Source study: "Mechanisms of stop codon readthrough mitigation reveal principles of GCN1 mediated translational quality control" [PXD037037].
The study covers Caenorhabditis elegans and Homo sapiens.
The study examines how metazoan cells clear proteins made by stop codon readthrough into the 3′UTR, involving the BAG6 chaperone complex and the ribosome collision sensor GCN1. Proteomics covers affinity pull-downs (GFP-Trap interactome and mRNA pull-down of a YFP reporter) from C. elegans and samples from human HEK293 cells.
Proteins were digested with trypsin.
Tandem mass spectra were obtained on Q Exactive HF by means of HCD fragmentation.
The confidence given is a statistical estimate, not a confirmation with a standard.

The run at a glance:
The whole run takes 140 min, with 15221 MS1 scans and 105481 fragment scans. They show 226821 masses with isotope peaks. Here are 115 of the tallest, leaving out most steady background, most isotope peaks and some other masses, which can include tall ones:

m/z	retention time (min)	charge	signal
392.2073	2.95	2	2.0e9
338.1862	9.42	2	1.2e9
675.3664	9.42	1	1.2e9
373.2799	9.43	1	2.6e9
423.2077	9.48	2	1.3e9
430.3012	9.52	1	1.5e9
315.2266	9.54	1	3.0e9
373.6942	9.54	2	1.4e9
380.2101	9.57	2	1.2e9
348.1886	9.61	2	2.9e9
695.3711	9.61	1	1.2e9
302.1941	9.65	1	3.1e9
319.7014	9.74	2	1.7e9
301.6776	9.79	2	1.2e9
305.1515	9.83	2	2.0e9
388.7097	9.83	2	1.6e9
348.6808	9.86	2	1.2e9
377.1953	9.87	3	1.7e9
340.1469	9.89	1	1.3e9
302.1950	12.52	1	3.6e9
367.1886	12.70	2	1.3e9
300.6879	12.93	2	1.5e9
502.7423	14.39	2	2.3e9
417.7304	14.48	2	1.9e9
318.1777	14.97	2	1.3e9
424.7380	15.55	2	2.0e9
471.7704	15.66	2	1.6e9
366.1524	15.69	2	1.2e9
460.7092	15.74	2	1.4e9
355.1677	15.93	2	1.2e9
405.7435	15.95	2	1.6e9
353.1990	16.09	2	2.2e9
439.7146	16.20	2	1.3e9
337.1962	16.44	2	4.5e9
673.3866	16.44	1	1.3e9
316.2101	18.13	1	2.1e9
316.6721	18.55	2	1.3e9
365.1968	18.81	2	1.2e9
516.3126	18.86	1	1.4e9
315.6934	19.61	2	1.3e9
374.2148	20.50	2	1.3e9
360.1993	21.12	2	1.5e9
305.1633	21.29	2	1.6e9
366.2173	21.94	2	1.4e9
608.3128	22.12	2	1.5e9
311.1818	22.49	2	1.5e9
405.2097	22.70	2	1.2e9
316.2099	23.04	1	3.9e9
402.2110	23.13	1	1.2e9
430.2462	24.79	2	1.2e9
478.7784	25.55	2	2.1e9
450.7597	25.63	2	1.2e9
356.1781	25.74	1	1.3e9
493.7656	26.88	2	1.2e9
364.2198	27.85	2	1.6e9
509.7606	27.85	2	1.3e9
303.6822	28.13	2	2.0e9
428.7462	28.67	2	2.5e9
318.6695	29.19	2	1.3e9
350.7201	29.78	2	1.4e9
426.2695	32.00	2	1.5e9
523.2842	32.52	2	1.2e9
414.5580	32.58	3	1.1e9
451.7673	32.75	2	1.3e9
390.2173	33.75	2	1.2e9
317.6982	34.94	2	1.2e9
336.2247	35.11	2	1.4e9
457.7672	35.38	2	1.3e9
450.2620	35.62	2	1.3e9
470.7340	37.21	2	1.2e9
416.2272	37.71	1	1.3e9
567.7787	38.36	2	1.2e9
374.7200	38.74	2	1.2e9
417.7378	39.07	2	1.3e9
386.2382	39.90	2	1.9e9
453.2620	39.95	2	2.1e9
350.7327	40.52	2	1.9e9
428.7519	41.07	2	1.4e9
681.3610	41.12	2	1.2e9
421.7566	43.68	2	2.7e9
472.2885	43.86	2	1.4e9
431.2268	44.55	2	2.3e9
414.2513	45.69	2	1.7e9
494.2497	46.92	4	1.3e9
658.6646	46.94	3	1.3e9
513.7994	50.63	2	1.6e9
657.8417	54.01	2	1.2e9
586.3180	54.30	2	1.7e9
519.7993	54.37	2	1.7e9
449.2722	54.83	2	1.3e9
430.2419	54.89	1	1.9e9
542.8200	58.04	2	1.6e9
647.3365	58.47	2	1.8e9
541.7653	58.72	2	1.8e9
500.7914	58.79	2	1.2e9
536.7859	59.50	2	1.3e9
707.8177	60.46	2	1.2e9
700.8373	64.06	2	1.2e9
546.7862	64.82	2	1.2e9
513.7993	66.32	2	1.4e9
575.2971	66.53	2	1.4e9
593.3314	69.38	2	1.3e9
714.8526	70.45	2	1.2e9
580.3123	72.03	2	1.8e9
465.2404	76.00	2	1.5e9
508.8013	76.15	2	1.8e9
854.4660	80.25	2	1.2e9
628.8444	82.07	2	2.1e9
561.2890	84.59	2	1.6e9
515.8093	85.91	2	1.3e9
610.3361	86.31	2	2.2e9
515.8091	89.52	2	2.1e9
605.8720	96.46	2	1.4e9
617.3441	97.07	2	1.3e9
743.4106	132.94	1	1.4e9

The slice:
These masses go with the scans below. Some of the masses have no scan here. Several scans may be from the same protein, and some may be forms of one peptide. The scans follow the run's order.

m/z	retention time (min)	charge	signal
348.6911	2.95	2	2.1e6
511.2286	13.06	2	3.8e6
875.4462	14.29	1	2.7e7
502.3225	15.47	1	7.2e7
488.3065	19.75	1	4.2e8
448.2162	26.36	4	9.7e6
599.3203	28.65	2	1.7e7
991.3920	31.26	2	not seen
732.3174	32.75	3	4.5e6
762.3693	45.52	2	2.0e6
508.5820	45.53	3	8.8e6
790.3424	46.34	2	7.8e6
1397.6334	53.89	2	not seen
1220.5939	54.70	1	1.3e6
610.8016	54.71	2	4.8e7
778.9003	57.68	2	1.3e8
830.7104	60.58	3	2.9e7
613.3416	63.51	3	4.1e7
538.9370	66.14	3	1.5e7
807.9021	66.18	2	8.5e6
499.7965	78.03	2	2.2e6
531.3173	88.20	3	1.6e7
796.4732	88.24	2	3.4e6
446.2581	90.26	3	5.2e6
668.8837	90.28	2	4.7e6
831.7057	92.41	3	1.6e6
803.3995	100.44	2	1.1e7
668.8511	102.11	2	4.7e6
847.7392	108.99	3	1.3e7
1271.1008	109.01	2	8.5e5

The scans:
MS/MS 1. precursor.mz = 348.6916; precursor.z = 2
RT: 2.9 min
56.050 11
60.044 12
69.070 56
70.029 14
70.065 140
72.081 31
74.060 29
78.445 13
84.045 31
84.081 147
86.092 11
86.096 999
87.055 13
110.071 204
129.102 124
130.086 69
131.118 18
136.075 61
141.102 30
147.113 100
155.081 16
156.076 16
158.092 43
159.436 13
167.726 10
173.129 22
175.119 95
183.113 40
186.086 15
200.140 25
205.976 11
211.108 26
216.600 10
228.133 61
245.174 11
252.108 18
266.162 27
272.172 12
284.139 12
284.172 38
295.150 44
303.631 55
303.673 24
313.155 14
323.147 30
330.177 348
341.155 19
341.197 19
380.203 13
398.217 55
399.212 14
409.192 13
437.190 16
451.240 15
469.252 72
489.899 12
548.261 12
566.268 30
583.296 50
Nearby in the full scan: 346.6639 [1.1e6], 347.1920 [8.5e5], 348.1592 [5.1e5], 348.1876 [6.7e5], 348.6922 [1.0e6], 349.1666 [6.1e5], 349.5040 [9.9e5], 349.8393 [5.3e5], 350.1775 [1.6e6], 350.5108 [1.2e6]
First choice: INAGGHK (99%)
Peak labels: 84.081: imm K-17; 86.096: imm L/I; 87.055: imm N; 110.071: imm H; 129.102: y_1-18; 130.086: y_1-17; 147.113: y_1; 158.092: internal NA-28; 186.086: internal NA; 200.140: a_2; 211.108: b_2-17; 228.133: b_2; 252.108: internal GGH; 266.162: y_2-18; 284.172: y_2; 323.147: internal AGGH; 341.197: y_3; 380.203: y_4-18; 398.217: y_4; 469.252: y_5; 566.268: y_6-17; 583.296: y_6

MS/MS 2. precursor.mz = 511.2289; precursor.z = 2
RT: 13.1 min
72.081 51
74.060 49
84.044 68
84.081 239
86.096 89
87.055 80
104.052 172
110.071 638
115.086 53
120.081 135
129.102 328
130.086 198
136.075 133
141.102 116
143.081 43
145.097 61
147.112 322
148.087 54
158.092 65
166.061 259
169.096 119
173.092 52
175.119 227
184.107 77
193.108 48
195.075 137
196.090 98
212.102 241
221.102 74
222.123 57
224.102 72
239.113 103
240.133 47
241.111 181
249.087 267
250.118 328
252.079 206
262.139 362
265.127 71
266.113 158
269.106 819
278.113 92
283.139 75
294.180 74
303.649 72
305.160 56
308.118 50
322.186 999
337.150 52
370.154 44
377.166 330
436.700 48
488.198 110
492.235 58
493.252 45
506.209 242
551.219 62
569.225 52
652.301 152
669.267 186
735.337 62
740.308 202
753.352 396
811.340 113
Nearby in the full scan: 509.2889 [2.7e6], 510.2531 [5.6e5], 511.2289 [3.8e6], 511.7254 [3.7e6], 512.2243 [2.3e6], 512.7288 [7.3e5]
First choice: MHTSQDFR (99%)
Peak labels: 74.060: imm T; 84.044: imm Q-17; 104.052: imm M; 110.071: imm H; 120.081: imm F; 158.092: y_1-17; 175.119: y_1; 241.111: a_2; 269.106: b_2; 283.139: y_4(2+); 305.160: y_2-17; 322.186: y_2; 370.154: b_3; 436.700: y_7-18(2+); 652.301: y_5; 735.337: y_6-18; 753.352: y_6

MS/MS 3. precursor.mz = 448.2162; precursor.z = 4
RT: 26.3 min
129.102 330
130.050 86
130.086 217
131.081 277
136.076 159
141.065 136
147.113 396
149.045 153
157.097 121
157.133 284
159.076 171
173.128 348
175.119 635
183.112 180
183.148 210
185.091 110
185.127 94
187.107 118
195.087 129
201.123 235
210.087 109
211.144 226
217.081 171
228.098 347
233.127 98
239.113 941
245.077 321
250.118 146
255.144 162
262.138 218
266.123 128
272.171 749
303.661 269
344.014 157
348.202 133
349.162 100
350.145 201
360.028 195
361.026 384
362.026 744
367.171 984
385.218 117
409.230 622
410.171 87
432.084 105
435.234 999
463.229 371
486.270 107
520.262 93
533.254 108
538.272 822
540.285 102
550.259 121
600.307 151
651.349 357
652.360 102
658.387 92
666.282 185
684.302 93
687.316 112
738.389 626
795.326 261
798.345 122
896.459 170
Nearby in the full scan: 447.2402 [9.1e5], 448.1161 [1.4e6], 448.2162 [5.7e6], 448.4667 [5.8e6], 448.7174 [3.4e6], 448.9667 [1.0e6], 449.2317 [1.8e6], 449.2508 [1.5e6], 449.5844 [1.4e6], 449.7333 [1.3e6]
First choice: THQPSDEVGTSIEHPR (99%)
Peak labels: 129.102: internal VG-28; 131.081: internal GT-28; 141.065: internal GT-18; 157.097: internal VG; 159.076: internal GT; 173.128: internal SI-28; 175.119: y_1; 183.112: internal SI-18; 185.091: internal PS; 201.123: internal SI; 217.081: internal DE-28; 239.113: b_2; 245.077: internal DE; 255.144: y_2-17; 266.123: internal HQ; 272.171: y_2; 349.162: b_3-18; 350.145: b_3-17; 367.171: b_3; 409.230: y_3; 520.262: y_4-18; 538.272: y_4; 666.282: b_6; 738.389: y_6; 795.326: b_7; 896.459: y_8

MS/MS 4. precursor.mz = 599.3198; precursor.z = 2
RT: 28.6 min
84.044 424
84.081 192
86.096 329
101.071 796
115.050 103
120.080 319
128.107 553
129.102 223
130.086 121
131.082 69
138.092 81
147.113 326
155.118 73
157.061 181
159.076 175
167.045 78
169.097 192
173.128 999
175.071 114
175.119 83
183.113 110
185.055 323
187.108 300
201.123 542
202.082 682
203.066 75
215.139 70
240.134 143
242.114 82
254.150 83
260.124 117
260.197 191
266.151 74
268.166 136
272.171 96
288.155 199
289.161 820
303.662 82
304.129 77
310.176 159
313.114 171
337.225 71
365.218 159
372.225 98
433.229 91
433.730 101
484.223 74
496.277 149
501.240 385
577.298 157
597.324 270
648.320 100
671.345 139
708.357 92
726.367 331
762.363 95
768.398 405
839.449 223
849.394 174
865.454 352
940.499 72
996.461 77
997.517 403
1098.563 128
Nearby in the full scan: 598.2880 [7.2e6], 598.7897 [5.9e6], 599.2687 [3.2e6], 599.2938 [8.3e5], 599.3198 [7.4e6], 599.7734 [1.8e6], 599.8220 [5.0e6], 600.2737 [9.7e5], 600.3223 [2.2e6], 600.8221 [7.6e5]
First choice: VTGTLETK[+58.0055]YK (75%); alternatively other (25%)
Peak labels: 84.044: imm E-18; 84.081: imm K-17; 86.096: imm L/I; 129.102: y_1-18; 130.086: y_1-17; 147.113: y_1; 173.128: a_2; 183.113: b_2-18; 201.123: b_2; 240.134: b_3-18; 242.114: internal TGT-18; 260.124: internal TGT; 310.176: y_2; 496.277: y_3; 597.324: y_4; 708.357: y_5-18; 726.367: y_5; 839.449: y_6; 940.499: y_7; 997.517: y_8; 1098.563: y_9

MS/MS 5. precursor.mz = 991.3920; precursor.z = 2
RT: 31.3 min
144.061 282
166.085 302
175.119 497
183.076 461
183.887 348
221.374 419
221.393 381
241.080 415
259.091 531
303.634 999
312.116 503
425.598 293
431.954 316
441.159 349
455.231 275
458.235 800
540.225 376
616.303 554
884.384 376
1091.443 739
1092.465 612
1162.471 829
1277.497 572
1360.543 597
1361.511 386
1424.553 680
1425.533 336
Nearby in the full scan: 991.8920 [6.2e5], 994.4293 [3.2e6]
First choice: EAEEVM[+15.9949]DAGC[+57.0215]Q[+0.9840]ESAGPER (85%); alternatively other (15%)
Peak labels: 175.119: y_1; 183.076: b_2-18; 241.080: internal EE-18; 259.091: internal EE; 312.116: b_3-18; 441.159: b_4-18; 458.235: y_4; 540.225: b_5-18; 616.303: y_6; 1091.443: y_10; 1162.471: y_11; 1277.497: y_12; 1360.543: y_13-64; 1424.553: y_13

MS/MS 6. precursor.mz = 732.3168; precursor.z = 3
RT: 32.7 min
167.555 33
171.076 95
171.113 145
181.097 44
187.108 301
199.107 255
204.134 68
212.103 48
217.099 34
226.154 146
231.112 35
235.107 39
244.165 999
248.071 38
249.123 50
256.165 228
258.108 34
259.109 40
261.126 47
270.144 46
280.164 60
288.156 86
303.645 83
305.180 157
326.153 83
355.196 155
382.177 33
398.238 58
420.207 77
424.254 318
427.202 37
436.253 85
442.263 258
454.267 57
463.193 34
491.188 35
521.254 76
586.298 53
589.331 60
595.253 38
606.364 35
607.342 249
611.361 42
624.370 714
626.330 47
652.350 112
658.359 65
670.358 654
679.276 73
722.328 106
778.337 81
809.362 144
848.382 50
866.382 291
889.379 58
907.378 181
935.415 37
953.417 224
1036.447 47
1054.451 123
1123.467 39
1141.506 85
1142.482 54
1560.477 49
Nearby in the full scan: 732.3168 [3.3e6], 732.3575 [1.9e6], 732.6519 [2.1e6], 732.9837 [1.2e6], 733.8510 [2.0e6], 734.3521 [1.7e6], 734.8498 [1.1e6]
First choice: TK[+58.0055]SC[+57.0215]SGVEFSTSGSSNTDTGK (70%); alternatively other (30%)
Peak labels: 187.108: y_2-17; 204.134: y_2; 259.109: b_4-18(2+); 270.144: b_2-18; 288.156: b_2; 305.180: y_3; 420.207: y_4; 521.254: y_5; 679.276: b_6; 722.328: y_7; 778.337: b_7; 809.362: y_8; 848.382: y_9-18; 866.382: y_9; 889.379: b_8-18; 907.378: b_8; 935.415: y_10-18; 953.417: y_10; 1036.447: b_9-18; 1054.451: b_9; 1123.467: b_10-18; 1141.506: y_12

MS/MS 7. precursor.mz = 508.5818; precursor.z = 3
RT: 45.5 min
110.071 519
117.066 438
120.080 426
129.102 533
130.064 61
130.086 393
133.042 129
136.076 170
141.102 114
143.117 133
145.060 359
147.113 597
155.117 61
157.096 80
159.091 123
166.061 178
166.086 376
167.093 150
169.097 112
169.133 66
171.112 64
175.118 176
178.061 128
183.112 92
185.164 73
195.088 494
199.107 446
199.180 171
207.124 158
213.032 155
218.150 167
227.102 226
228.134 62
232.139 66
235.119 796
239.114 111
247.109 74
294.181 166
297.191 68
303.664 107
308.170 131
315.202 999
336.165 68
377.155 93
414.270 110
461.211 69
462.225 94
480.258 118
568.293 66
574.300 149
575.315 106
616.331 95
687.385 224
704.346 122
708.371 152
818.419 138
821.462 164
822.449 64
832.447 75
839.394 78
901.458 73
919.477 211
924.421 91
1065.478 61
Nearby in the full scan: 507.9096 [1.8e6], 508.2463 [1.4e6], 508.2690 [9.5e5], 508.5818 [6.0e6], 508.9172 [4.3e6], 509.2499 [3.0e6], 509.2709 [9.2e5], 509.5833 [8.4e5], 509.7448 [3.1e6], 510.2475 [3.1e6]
First choice: GSPEPHTMIC[+57.0215]VPAK (99%)
Peak labels: 110.071: imm H; 117.066: a_2; 129.102: y_1-18; 130.086: y_1-17; 133.042: imm C(cam); 145.060: b_2; 147.113: y_1; 218.150: y_2; 297.191: y_3-18; 315.202: y_3; 336.165: internal PHT; 414.270: y_4; 461.211: internal PEPH; 568.293: y_10-18(2+); 574.300: y_5; 687.385: y_6; 818.419: y_7; 901.458: y_8-18; 919.477: y_8

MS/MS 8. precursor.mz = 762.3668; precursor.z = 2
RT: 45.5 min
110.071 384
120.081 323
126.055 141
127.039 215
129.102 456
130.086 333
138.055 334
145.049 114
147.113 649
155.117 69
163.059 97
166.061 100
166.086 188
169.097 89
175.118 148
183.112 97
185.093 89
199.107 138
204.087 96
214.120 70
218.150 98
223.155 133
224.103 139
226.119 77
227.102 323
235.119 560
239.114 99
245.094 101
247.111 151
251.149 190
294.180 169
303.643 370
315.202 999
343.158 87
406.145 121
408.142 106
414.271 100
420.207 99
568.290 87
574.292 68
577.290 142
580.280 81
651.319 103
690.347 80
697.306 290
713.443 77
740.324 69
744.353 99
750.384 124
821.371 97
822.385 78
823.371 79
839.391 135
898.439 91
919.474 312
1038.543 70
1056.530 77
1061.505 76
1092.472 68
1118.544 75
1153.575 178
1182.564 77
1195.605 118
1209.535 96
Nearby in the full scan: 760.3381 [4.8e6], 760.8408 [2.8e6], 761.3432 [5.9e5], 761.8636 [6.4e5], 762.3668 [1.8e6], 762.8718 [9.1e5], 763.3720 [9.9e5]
Same neutral mass as scan 7, at another charge and at about the same time. Recurring here: scan 7's y_1, y_2, y_3, y_4 and y_8.
First choice: GSPEPHTMIC[+57.0215]VPAK (99%)
Peak labels: 110.071: imm H; 129.102: y_1-18; 130.086: y_1-17; 147.113: y_1; 214.120: a_3; 218.150: y_2; 224.103: b_3-18; 315.202: y_3; 414.271: y_4; 568.290: y_10-18(2+); 577.290: y_10(2+); 690.347: y_12(2+); 740.324: internal PHTMIC[+57.0215]; 919.474: y_8; 1056.530: y_9; 1092.472: b_10-18; 1153.575: y_10; 1209.535: b_11

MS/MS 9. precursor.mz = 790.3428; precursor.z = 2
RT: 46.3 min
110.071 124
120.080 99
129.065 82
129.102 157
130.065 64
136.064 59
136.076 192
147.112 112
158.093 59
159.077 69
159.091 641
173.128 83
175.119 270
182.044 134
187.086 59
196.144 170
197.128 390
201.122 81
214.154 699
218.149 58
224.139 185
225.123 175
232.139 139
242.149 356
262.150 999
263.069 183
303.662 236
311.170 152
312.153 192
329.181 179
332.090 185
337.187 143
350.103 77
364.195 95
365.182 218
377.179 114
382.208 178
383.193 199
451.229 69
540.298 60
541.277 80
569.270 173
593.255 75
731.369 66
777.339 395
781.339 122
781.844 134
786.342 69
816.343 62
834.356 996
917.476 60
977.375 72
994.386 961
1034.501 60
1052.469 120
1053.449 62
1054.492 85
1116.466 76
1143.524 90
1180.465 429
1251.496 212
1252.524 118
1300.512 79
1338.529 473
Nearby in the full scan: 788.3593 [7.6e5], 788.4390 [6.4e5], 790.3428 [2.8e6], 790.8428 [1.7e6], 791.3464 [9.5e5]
First choice: QLSAWC[+57.0215]GPSSEDSR (99%)
Peak labels: 158.093: y_1-17; 159.077: internal SA; 159.091: imm W; 173.128: internal LS-28; 175.119: y_1; 201.122: internal LS; 214.154: a_2; 224.139: b_2-18; 225.123: b_2-17; 242.149: b_2; 262.150: y_2; 311.170: b_3-18; 312.153: b_3-17; 329.181: b_3; 377.179: y_3; 382.208: b_4-18; 383.193: b_4-17; 569.270: b_5-17; 593.255: y_5; 777.339: y_7; 781.339: p-18(2+); 781.844: p-18(2+) isotope; 816.343: y_8-18; 834.356: y_8; 994.386: y_9; 1180.465: y_10; 1251.496: y_11; 1300.512: b_12-18; 1338.529: y_12

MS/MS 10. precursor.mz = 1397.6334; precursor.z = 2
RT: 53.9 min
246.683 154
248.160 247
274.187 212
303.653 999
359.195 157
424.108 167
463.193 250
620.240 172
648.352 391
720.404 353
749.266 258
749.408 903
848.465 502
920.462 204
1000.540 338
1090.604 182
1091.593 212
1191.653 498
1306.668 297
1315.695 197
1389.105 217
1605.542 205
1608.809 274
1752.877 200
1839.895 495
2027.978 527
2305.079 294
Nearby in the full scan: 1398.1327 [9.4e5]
First choice: SC[+57.0215]SGVEFSTSGSSNTDTGK[+57.0215]VTGTLETK (40%); alternatively other (60%)
Peak labels: 248.160: y_2; 359.195: y_3-18; 620.240: b_6; 648.352: y_6; 749.408: y_7; 848.465: y_8; 920.462: y_18(2+); 1090.604: y_10; 1191.653: y_11; 1306.668: y_12; 1389.105: p-17(2+); 1608.809: y_15; 1752.877: y_17; 1839.895: y_18; 2027.978: y_20

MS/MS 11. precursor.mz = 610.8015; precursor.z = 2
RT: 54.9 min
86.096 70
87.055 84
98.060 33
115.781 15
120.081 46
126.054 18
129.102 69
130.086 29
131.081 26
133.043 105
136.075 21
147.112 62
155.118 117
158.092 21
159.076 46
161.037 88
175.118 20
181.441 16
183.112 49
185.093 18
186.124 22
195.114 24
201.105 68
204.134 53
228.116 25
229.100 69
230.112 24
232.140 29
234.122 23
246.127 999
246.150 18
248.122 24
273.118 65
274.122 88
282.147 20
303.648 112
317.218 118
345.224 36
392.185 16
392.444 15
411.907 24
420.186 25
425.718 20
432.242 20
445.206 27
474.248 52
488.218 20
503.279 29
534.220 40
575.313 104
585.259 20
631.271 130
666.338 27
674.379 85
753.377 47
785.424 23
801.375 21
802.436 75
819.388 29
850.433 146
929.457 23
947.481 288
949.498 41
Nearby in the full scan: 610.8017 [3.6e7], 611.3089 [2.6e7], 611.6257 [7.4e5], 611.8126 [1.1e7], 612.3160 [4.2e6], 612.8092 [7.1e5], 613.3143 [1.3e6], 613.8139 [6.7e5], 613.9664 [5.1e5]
First choice: C[+57.0215]IPPSYADLGK (99%)
Peak labels: 86.096: imm L/I; 129.102: y_1-18; 130.086: y_1-17; 133.043: a_1; 136.075: imm Y; 147.112: y_1; 185.093: internal PS; 186.124: y_2-18; 195.114: internal PP; 204.134: y_2; 246.127: a_2; 274.122: b_2; 317.218: y_3; 425.718: y_8(2+); 432.242: y_4; 445.206: internal PPSY; 474.248: y_9(2+); 503.279: y_5; 534.220: internal PSYAD; 631.271: internal PPSYAD; 666.338: y_6; 753.377: y_7; 850.433: y_8; 929.457: y_9-18; 947.481: y_9

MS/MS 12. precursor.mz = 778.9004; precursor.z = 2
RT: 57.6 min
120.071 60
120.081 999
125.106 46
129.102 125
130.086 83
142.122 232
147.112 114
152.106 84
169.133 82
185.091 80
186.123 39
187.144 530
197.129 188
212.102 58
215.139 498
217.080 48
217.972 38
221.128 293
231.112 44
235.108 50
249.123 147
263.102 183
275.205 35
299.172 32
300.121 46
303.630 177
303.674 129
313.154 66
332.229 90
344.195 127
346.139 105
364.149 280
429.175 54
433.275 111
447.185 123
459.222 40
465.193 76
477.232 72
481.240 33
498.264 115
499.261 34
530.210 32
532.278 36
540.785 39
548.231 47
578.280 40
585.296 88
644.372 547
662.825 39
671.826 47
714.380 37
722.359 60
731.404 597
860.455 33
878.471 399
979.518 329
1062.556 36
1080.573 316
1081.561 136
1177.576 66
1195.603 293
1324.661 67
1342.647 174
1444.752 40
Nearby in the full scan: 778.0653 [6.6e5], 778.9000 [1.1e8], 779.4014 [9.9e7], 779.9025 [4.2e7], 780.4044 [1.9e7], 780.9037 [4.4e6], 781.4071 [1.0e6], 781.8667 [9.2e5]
First choice: LTFDTTFSPNTGKK (99%)
Peak labels: 120.081: imm F; 129.102: y_1-18; 130.086: y_1-17; 147.112: y_1; 185.091: internal SP; 186.123: internal GK; 187.144: a_2; 197.129: b_2-18; 212.102: internal PN; 215.139: b_2; 217.080: internal DT; 221.128: internal TF-28; 231.112: internal TF-18; 235.108: internal FS; 249.123: internal TF; 263.102: internal FD; 275.205: y_2; 332.229: y_3; 344.195: b_3-18; 346.139: internal TFD-18; 364.149: internal TFD; 433.275: y_4; 459.222: b_4-18; 477.232: b_4; 498.264: internal PNTGK; 532.278: y_10-17(2+); 540.785: y_10(2+); 578.280: b_5; 644.372: y_6; 662.825: y_12-18(2+); 671.826: y_12(2+); 714.380: y_7-17; 722.359: y_13(2+); 731.404: y_7; 860.455: y_8-18; 878.471: y_8; 979.518: y_9; 1062.556: y_10-18; 1080.573: y_10; 1177.576: y_11-18; 1195.603: y_11; 1324.661: y_12-18; 1342.647: y_12

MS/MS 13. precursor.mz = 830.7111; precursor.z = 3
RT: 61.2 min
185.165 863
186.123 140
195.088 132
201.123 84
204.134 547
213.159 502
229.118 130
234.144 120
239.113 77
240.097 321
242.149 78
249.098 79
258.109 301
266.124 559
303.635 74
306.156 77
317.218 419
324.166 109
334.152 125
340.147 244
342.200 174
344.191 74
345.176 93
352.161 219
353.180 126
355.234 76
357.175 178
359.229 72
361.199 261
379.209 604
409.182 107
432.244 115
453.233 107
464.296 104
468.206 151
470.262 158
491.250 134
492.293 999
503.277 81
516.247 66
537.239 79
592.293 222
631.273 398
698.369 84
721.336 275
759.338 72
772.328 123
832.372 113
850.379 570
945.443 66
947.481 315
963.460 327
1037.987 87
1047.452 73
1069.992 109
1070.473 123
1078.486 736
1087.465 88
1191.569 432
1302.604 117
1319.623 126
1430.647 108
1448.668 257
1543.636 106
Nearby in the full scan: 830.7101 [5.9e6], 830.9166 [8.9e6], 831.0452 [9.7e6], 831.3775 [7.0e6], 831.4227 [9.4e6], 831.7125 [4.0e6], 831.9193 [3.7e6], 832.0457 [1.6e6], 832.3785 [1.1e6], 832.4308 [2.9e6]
First choice: unassigned

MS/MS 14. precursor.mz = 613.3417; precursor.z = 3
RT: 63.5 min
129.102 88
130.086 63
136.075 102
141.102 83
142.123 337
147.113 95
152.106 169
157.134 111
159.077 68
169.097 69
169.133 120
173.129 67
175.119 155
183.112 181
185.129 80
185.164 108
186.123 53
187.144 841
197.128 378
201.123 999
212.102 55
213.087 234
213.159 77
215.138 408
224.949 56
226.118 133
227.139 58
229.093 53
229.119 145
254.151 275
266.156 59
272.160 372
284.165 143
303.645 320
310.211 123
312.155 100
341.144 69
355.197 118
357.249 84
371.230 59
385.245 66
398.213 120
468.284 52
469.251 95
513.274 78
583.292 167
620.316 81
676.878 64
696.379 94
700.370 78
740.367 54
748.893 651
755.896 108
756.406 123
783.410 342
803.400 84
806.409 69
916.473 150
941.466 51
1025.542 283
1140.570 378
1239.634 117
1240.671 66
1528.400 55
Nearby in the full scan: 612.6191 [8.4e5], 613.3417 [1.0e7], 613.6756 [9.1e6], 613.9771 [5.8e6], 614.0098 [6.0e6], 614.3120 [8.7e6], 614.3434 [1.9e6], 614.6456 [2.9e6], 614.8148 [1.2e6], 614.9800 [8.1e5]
Relative to scan 1, this peptide measures about 1141.63 Da heavier. Recurring here: that scan's y_1, y_4, y_5 and y_6.
First choice: LTLSALVDGK[+57.0215]SINAGGHK (75%); alternatively other (25%)
Peak labels: 129.102: y_1-18; 130.086: y_1-17; 147.113: y_1; 187.144: a_2; 197.128: b_2-18; 215.138: b_2; 254.151: internal LSA-18; 272.160: internal LSA; 310.211: b_3-18; 371.230: internal SALV; 385.245: internal LSAL; 398.213: y_4; 468.284: b_5-18; 469.251: y_5; 513.274: y_10(2+); 583.292: y_6; 620.316: y_12(2+); 676.878: y_13(2+); 696.379: y_7; 755.896: y_15(2+); 783.410: y_8; 1025.542: y_10; 1140.570: y_11; 1239.634: y_12

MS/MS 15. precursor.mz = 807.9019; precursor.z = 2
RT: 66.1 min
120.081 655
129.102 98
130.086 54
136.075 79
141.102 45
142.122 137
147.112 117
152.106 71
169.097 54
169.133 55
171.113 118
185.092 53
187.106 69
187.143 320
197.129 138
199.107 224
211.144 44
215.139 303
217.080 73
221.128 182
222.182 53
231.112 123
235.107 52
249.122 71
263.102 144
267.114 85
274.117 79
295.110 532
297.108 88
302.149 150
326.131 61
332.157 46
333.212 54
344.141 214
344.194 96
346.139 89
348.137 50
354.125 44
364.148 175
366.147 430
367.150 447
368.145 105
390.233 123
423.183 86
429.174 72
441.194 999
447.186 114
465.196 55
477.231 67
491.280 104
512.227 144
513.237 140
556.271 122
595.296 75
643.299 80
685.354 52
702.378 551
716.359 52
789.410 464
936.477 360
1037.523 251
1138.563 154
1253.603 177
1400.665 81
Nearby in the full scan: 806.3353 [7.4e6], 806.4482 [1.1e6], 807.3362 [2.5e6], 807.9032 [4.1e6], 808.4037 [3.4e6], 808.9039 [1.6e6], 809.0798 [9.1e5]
Relative to scan 12, this peptide measures about 58.00 Da heavier. Recurring here: that scan's b_2, b_4 and y_1. Shifted by that mass: that scan's y_2 to 333.212, y_3 to 390.233, y_4 to 491.280, y_6 to 702.378, y_7 to 789.410.
First choice: LTFDTTFSPNTGK[+58.0055]K (75%); alternatively other (25%)
Peak labels: 120.081: imm F; 129.102: y_1-18; 130.086: y_1-17; 147.112: y_1; 187.143: a_2; 197.129: b_2-18; 215.139: b_2; 332.157: internal FSP; 333.212: y_2; 344.194: b_3-18; 346.139: internal TFD-18; 364.148: internal TFD; 390.233: y_3; 465.196: internal TFDT; 477.231: b_4; 491.280: y_4; 556.271: internal PNTGK[+58.0055]; 685.354: y_6-17; 702.378: y_6; 789.410: y_7; 936.477: y_8; 1037.523: y_9; 1138.563: y_10; 1253.603: y_11; 1400.665: y_12

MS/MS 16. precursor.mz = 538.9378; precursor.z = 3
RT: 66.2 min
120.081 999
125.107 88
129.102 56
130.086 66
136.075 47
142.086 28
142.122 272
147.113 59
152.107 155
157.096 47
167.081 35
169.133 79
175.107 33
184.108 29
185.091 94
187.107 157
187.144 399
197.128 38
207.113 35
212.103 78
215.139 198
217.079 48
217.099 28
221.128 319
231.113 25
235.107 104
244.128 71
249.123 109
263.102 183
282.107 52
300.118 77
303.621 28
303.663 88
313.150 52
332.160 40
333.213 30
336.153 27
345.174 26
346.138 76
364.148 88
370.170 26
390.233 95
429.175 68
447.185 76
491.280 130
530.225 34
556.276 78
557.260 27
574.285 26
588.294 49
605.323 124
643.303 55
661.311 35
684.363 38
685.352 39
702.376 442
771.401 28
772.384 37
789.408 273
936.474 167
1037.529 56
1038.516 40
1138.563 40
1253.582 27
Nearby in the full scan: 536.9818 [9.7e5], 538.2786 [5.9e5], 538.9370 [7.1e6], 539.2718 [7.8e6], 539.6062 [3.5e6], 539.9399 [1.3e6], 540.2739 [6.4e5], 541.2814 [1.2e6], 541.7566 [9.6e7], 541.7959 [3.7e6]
Compared with scan 12, the neutral mass is about 58.01 Da heavier. The peaks in common include scan 12's b_2 and y_1. Shifted by that mass: that scan's y_2 to 333.213, y_3 to 390.233, y_4 to 491.280, y_6 to 702.376, y_7 to 789.408.
First choice: LTFDTTFSPNTGK[+58.0055]K (75%); alternatively other (25%)
Peak labels: 120.081: imm F; 129.102: y_1-18; 130.086: y_1-17; 147.113: y_1; 157.096: internal SP-28; 167.081: internal SP-18; 184.108: internal PN-28; 185.091: internal SP; 187.107: y_3-17(2+); 187.144: a_2; 197.128: b_2-18; 207.113: internal FS-28; 212.103: internal PN; 215.139: b_2; 217.079: internal DT; 221.128: internal TF-28; 231.113: internal TF-18; 235.107: internal FS; 244.128: internal GK[+58.0055]; 249.123: internal TF; 263.102: internal FD; 313.150: internal PNT; 332.160: internal FSP; 333.213: y_2; 336.153: internal TFS; 345.174: internal TGK[+58.0055]; 346.138: internal TFD-18; 364.148: internal TFD; 370.170: internal PNTG; 390.233: y_3; 491.280: y_4; 588.294: y_5-17; 605.323: y_5; 661.311: b_6-18; 684.363: y_6-18; 685.352: y_6-17; 702.376: y_6; 771.401: y_7-18; 772.384: y_7-17; 789.408: y_7; 936.474: y_8; 1037.529: y_9; 1138.563: y_10

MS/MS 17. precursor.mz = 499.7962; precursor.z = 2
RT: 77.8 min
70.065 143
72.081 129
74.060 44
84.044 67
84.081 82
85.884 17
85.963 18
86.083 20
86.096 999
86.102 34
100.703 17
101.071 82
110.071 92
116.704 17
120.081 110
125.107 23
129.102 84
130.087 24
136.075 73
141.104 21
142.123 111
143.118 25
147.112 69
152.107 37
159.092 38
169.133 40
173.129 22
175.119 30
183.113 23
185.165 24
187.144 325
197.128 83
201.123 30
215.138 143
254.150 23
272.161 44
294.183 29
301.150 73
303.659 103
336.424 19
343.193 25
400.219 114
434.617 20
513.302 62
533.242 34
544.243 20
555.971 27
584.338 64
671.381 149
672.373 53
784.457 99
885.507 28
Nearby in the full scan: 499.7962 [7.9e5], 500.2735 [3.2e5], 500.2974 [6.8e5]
First choice: LTLSALVD[-18.0106]GK (90%)
Peak labels: 72.081: imm V; 74.060: imm T; 84.081: imm K-17; 86.096: imm L/I; 129.102: y_1-18; 130.087: y_1-17; 147.112: y_1; 173.129: internal LS-28; 183.113: internal LS-18; 187.144: a_2; 197.128: b_2-18; 201.123: internal LS; 215.138: b_2; 254.150: internal LSA-18; 272.161: internal LSA; 301.150: y_3; 400.219: y_4; 513.302: y_5; 584.338: y_6; 671.381: y_7; 784.457: y_8; 885.507: y_9

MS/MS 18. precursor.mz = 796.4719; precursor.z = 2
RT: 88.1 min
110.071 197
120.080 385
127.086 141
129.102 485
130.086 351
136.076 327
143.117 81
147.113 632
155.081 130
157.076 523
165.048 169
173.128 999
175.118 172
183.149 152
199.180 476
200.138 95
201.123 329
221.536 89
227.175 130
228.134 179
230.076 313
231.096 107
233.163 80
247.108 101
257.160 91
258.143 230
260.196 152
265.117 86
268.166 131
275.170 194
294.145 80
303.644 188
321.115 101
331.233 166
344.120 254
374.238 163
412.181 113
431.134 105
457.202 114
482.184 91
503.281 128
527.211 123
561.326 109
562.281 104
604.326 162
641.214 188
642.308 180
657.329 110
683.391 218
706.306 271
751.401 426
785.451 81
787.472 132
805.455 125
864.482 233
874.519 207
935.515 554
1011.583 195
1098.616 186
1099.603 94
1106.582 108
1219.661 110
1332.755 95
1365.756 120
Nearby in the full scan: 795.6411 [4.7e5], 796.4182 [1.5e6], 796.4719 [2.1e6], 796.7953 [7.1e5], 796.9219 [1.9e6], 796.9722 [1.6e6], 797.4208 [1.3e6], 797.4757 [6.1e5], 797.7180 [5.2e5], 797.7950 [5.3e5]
First choice: LIGPLSHSILTEAIK (99%)
Peak labels: 110.071: imm H; 129.102: y_1-18; 130.086: y_1-17; 147.113: y_1; 199.180: a_2; 227.175: b_2; 260.196: y_2; 268.166: internal IGP; 331.233: y_3; 561.326: y_5; 683.391: y_13(2+); 787.472: p-18(2+); 805.455: b_8; 874.519: y_8; 1011.583: y_9; 1098.616: y_10; 1332.755: b_13; 1365.756: y_13
Another precursor seems to contribute: SINDNIAIFTEVQK [z=2] - 201.123: b_2; 275.170: y_2; 374.238: y_3; 503.281: y_4; 604.326: y_5; 751.401: y_6; 864.482: y_7; 935.515: y_8

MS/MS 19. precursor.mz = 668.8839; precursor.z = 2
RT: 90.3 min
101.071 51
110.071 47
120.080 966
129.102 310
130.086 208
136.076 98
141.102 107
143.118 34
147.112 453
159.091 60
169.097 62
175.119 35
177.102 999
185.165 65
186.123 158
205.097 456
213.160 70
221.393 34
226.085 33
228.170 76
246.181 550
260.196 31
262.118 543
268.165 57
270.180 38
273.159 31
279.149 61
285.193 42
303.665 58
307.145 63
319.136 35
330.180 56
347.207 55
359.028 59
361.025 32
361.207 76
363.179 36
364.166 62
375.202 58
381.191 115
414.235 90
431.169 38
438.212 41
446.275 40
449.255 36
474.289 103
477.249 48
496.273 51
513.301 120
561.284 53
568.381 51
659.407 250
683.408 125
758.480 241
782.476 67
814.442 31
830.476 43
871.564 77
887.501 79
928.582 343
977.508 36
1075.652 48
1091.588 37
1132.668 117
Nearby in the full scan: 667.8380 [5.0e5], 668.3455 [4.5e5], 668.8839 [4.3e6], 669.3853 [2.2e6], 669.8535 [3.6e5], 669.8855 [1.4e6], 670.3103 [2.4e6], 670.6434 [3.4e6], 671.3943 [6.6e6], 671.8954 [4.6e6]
First choice: GFGFGLVK[+57.0215]LDVK (90%)
Peak labels: 120.080: imm F; 129.102: y_1-18; 130.086: y_1-17; 147.112: y_1; 177.102: a_2; 185.165: internal LV-28; 205.097: b_2; 213.160: internal LV; 228.170: y_2-18; 246.181: y_2; 262.118: b_3; 270.180: internal GLV; 285.193: internal VK[+57.0215]; 361.207: y_3; 375.202: internal GFGL; 414.235: internal K[+57.0215]LD; 474.289: y_4; 513.301: internal VK[+57.0215]LD; 561.284: b_6-18; 659.407: y_5; 758.480: y_6; 871.564: y_7; 928.582: y_8; 1075.652: y_9; 1091.588: b_10; 1132.668: y_10

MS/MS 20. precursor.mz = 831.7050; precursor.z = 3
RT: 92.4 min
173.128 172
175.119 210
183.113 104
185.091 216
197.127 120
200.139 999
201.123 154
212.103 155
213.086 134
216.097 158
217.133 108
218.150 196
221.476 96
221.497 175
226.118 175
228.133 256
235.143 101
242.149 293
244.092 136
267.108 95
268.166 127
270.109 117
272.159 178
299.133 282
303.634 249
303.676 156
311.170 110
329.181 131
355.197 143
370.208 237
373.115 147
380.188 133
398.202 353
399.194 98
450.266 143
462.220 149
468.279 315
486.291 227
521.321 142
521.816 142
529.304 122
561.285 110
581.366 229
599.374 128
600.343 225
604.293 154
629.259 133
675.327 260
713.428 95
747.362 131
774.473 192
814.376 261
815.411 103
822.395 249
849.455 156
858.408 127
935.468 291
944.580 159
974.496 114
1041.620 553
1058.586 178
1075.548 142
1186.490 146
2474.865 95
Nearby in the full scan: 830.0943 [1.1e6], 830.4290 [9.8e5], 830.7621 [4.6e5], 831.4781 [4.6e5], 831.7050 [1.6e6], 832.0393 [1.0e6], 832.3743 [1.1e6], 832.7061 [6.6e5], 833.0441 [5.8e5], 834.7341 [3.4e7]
First choice: SPNVPGDFPDC[+57.0215]PAGM[+15.9949]LFAEEQAK (90%)
Peak labels: 185.091: b_2; 200.139: y_2-18; 201.123: y_2-17; 218.150: y_2; 226.118: internal PAG; 270.109: internal PGD; 299.133: b_3; 311.170: internal PNV; 329.181: y_3-17; 370.208: a_4; 373.115: internal PDC[+57.0215]; 380.188: b_4-18; 398.202: b_4; 604.293: y_5; 629.259: internal PGDFPD; 675.327: y_6; 814.376: b_8; 822.395: y_7; 935.468: y_8; 1186.490: b_11

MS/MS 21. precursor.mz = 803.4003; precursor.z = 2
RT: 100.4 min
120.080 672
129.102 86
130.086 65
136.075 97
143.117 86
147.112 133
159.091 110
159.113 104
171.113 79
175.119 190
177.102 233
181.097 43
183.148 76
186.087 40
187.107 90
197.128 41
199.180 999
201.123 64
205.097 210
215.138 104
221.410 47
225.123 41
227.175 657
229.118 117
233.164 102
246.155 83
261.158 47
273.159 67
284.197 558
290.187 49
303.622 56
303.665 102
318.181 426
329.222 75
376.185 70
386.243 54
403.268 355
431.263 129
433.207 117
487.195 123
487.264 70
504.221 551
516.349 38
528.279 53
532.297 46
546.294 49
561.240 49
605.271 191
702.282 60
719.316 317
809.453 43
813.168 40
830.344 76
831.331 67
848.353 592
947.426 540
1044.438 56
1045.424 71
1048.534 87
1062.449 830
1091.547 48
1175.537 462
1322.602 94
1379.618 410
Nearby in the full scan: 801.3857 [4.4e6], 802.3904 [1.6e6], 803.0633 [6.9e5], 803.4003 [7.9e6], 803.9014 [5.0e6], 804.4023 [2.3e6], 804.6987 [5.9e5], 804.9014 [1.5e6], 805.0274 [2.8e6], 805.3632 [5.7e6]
First choice: unassigned

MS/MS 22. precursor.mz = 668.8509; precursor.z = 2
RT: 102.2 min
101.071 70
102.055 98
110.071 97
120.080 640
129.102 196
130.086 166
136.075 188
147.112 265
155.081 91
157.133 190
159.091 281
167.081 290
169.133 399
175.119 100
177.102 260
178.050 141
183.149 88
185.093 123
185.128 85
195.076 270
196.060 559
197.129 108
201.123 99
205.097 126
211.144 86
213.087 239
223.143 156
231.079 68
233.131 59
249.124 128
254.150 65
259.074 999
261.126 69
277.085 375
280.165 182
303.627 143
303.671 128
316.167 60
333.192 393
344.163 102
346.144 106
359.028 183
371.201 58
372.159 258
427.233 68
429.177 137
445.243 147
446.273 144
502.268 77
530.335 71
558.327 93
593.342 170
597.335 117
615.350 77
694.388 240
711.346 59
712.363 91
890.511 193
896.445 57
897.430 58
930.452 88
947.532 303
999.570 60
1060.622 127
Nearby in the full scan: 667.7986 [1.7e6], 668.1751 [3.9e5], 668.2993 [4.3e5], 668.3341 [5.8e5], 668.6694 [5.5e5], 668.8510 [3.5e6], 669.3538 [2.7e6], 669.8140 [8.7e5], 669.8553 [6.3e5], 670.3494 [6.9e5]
First choice: EM[+15.9949]LGPVTFIWK (99%)
Peak labels: 102.055: a_1; 120.080: imm F; 129.102: y_1-18; 130.086: y_1-17; 147.112: y_1; 155.081: internal GP; 159.091: imm W; 169.133: internal PV-28; 197.129: internal PV; 201.123: internal VT; 213.087: b_2-64; 233.131: internal M[+15.9949]L-28; 249.124: internal TF; 254.150: internal GPV; 259.074: b_2-18; 261.126: internal M[+15.9949]L; 277.085: b_2; 316.167: y_2-17; 333.192: y_2; 372.159: b_3-18; 429.177: b_4-18; 445.243: internal PVTF; 446.273: y_3; 558.327: internal PVTFI; 593.342: y_4; 694.388: y_5; 890.511: y_7; 947.532: y_8; 1060.622: y_9

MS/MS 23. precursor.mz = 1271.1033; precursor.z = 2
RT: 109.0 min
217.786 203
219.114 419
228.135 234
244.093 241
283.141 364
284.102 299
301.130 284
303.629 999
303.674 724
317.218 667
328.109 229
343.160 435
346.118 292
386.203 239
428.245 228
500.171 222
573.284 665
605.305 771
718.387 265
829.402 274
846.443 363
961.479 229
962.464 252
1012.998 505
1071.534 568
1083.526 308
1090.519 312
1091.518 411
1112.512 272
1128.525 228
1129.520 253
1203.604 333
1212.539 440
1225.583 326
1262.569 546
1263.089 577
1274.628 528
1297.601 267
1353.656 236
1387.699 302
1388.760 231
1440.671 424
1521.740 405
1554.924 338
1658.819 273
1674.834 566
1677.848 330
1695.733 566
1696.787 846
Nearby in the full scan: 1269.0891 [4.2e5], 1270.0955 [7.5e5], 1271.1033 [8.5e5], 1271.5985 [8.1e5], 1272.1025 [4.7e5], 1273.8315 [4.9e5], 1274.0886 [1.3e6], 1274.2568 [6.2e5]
First choice: WNTDNTLGTEIAIEDQIC[+57.0215]QGLK and a sodium ion in place of a proton (+21.982 Da), position not fixed by the fragments (90%)
Peak labels: 244.093: internal DQ; 284.102: b_2-17; 301.130: b_2; 317.218: y_3; 346.118: internal C[+57.0215]QG; 386.203: internal NTLG; 428.245: y_4-17; 500.171: b_4-17; 605.305: y_5; 718.387: y_6; 846.443: y_7; 961.479: y_8; 1012.998: y_18(2+); 1090.519: y_9; 1091.518: y_9 isotope; 1112.512: y_20-17(2+); 1203.604: y_10; 1262.569: p-17(2+); 1274.628: y_11; 1387.699: y_12; 1521.740: y_13-17; 1695.733: b_15; 1696.787: y_15

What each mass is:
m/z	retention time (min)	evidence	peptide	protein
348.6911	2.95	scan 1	INAGGHK	VDAC2
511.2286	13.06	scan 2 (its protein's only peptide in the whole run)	MHTSQDFR	CEBPZOS (rests on one peptide)
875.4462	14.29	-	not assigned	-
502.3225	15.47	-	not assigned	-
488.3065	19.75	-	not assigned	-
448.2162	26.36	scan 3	THQPSDEVGTSIEHPR	POP1
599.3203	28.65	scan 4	VTGTLETK[+58.0055]YK (uncertain)	VDAC2, if the peptide is right
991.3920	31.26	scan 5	EAEEVM[+15.9949]DAGC[+57.0215]Q[+0.9840]ESAGPER	POP1
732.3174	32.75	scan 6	TK[+58.0055]SC[+57.0215]SGVEFSTSGSSNTDTGK (uncertain)	VDAC2, if the peptide is right
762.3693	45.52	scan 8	GSPEPHTMIC[+57.0215]VPAK	POP1
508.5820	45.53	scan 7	GSPEPHTMIC[+57.0215]VPAK	POP1
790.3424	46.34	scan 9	QLSAWC[+57.0215]GPSSEDSR	POP1
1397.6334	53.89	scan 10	SC[+57.0215]SGVEFSTSGSSNTDTGK[+57.0215]VTGTLETK (only a guess)	VDAC2, if the peptide is right
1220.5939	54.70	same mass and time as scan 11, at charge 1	C[+57.0215]IPPSYADLGK	VDAC2
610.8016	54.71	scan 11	C[+57.0215]IPPSYADLGK	VDAC2
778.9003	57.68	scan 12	LTFDTTFSPNTGKK	VDAC2
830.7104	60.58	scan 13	not assigned	-
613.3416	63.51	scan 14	LTLSALVDGK[+57.0215]SINAGGHK (uncertain)	VDAC2, if the peptide is right
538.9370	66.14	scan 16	LTFDTTFSPNTGK[+58.0055]K (uncertain)	VDAC2, if the peptide is right
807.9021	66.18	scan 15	LTFDTTFSPNTGK[+58.0055]K (uncertain)	VDAC2, if the peptide is right
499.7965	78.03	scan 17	LTLSALVD[-18.0106]GK	VDAC2
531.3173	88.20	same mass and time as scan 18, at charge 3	LIGPLSHSILTEAIK	POP1
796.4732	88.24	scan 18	LIGPLSHSILTEAIK	POP1
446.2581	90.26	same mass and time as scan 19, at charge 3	GFGFGLVK[+57.0215]LDVK	VDAC2
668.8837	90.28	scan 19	GFGFGLVK[+57.0215]LDVK	VDAC2
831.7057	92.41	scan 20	SPNVPGDFPDC[+57.0215]PAGM[+15.9949]LFAEEQAK	POP1
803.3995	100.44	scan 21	not assigned	-
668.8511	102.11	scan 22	EM[+15.9949]LGPVTFIWK	POP1
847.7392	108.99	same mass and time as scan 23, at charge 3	WNTDNTLGTEIAIEDQIC[+57.0215]QGLK, carrying a sodium ion in place of a proton (+21.982 Da) at an undetermined site	VDAC2
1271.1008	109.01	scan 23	WNTDNTLGTEIAIEDQIC[+57.0215]QGLK + a sodium ion in place of a proton (+21.982 Da) (site open)	VDAC2

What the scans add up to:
- Scans 1, 11, 12, 17, 19 and 23: 6 peptides of Non-selective voltage-gated ion channel VDAC2 (VDAC2, P45880, Homo sapiens). These scans cover residues 13-23, 32-43, 86-121, 268-277 and 279-285 of its 294 residues. Scans 4, 6, 10, 14, 15 and 16 may belong here too.
- Scans 3, 5, 7, 8, 9, 18, 20 and 22: 7 peptides of Ribonucleases P/MRP protein subunit POP1 (POP1, Q99575, Homo sapiens). These scans cover residues 303-313, 434-448, 656-678, 752-785, 814-827 and 867-880 of its 1024 residues.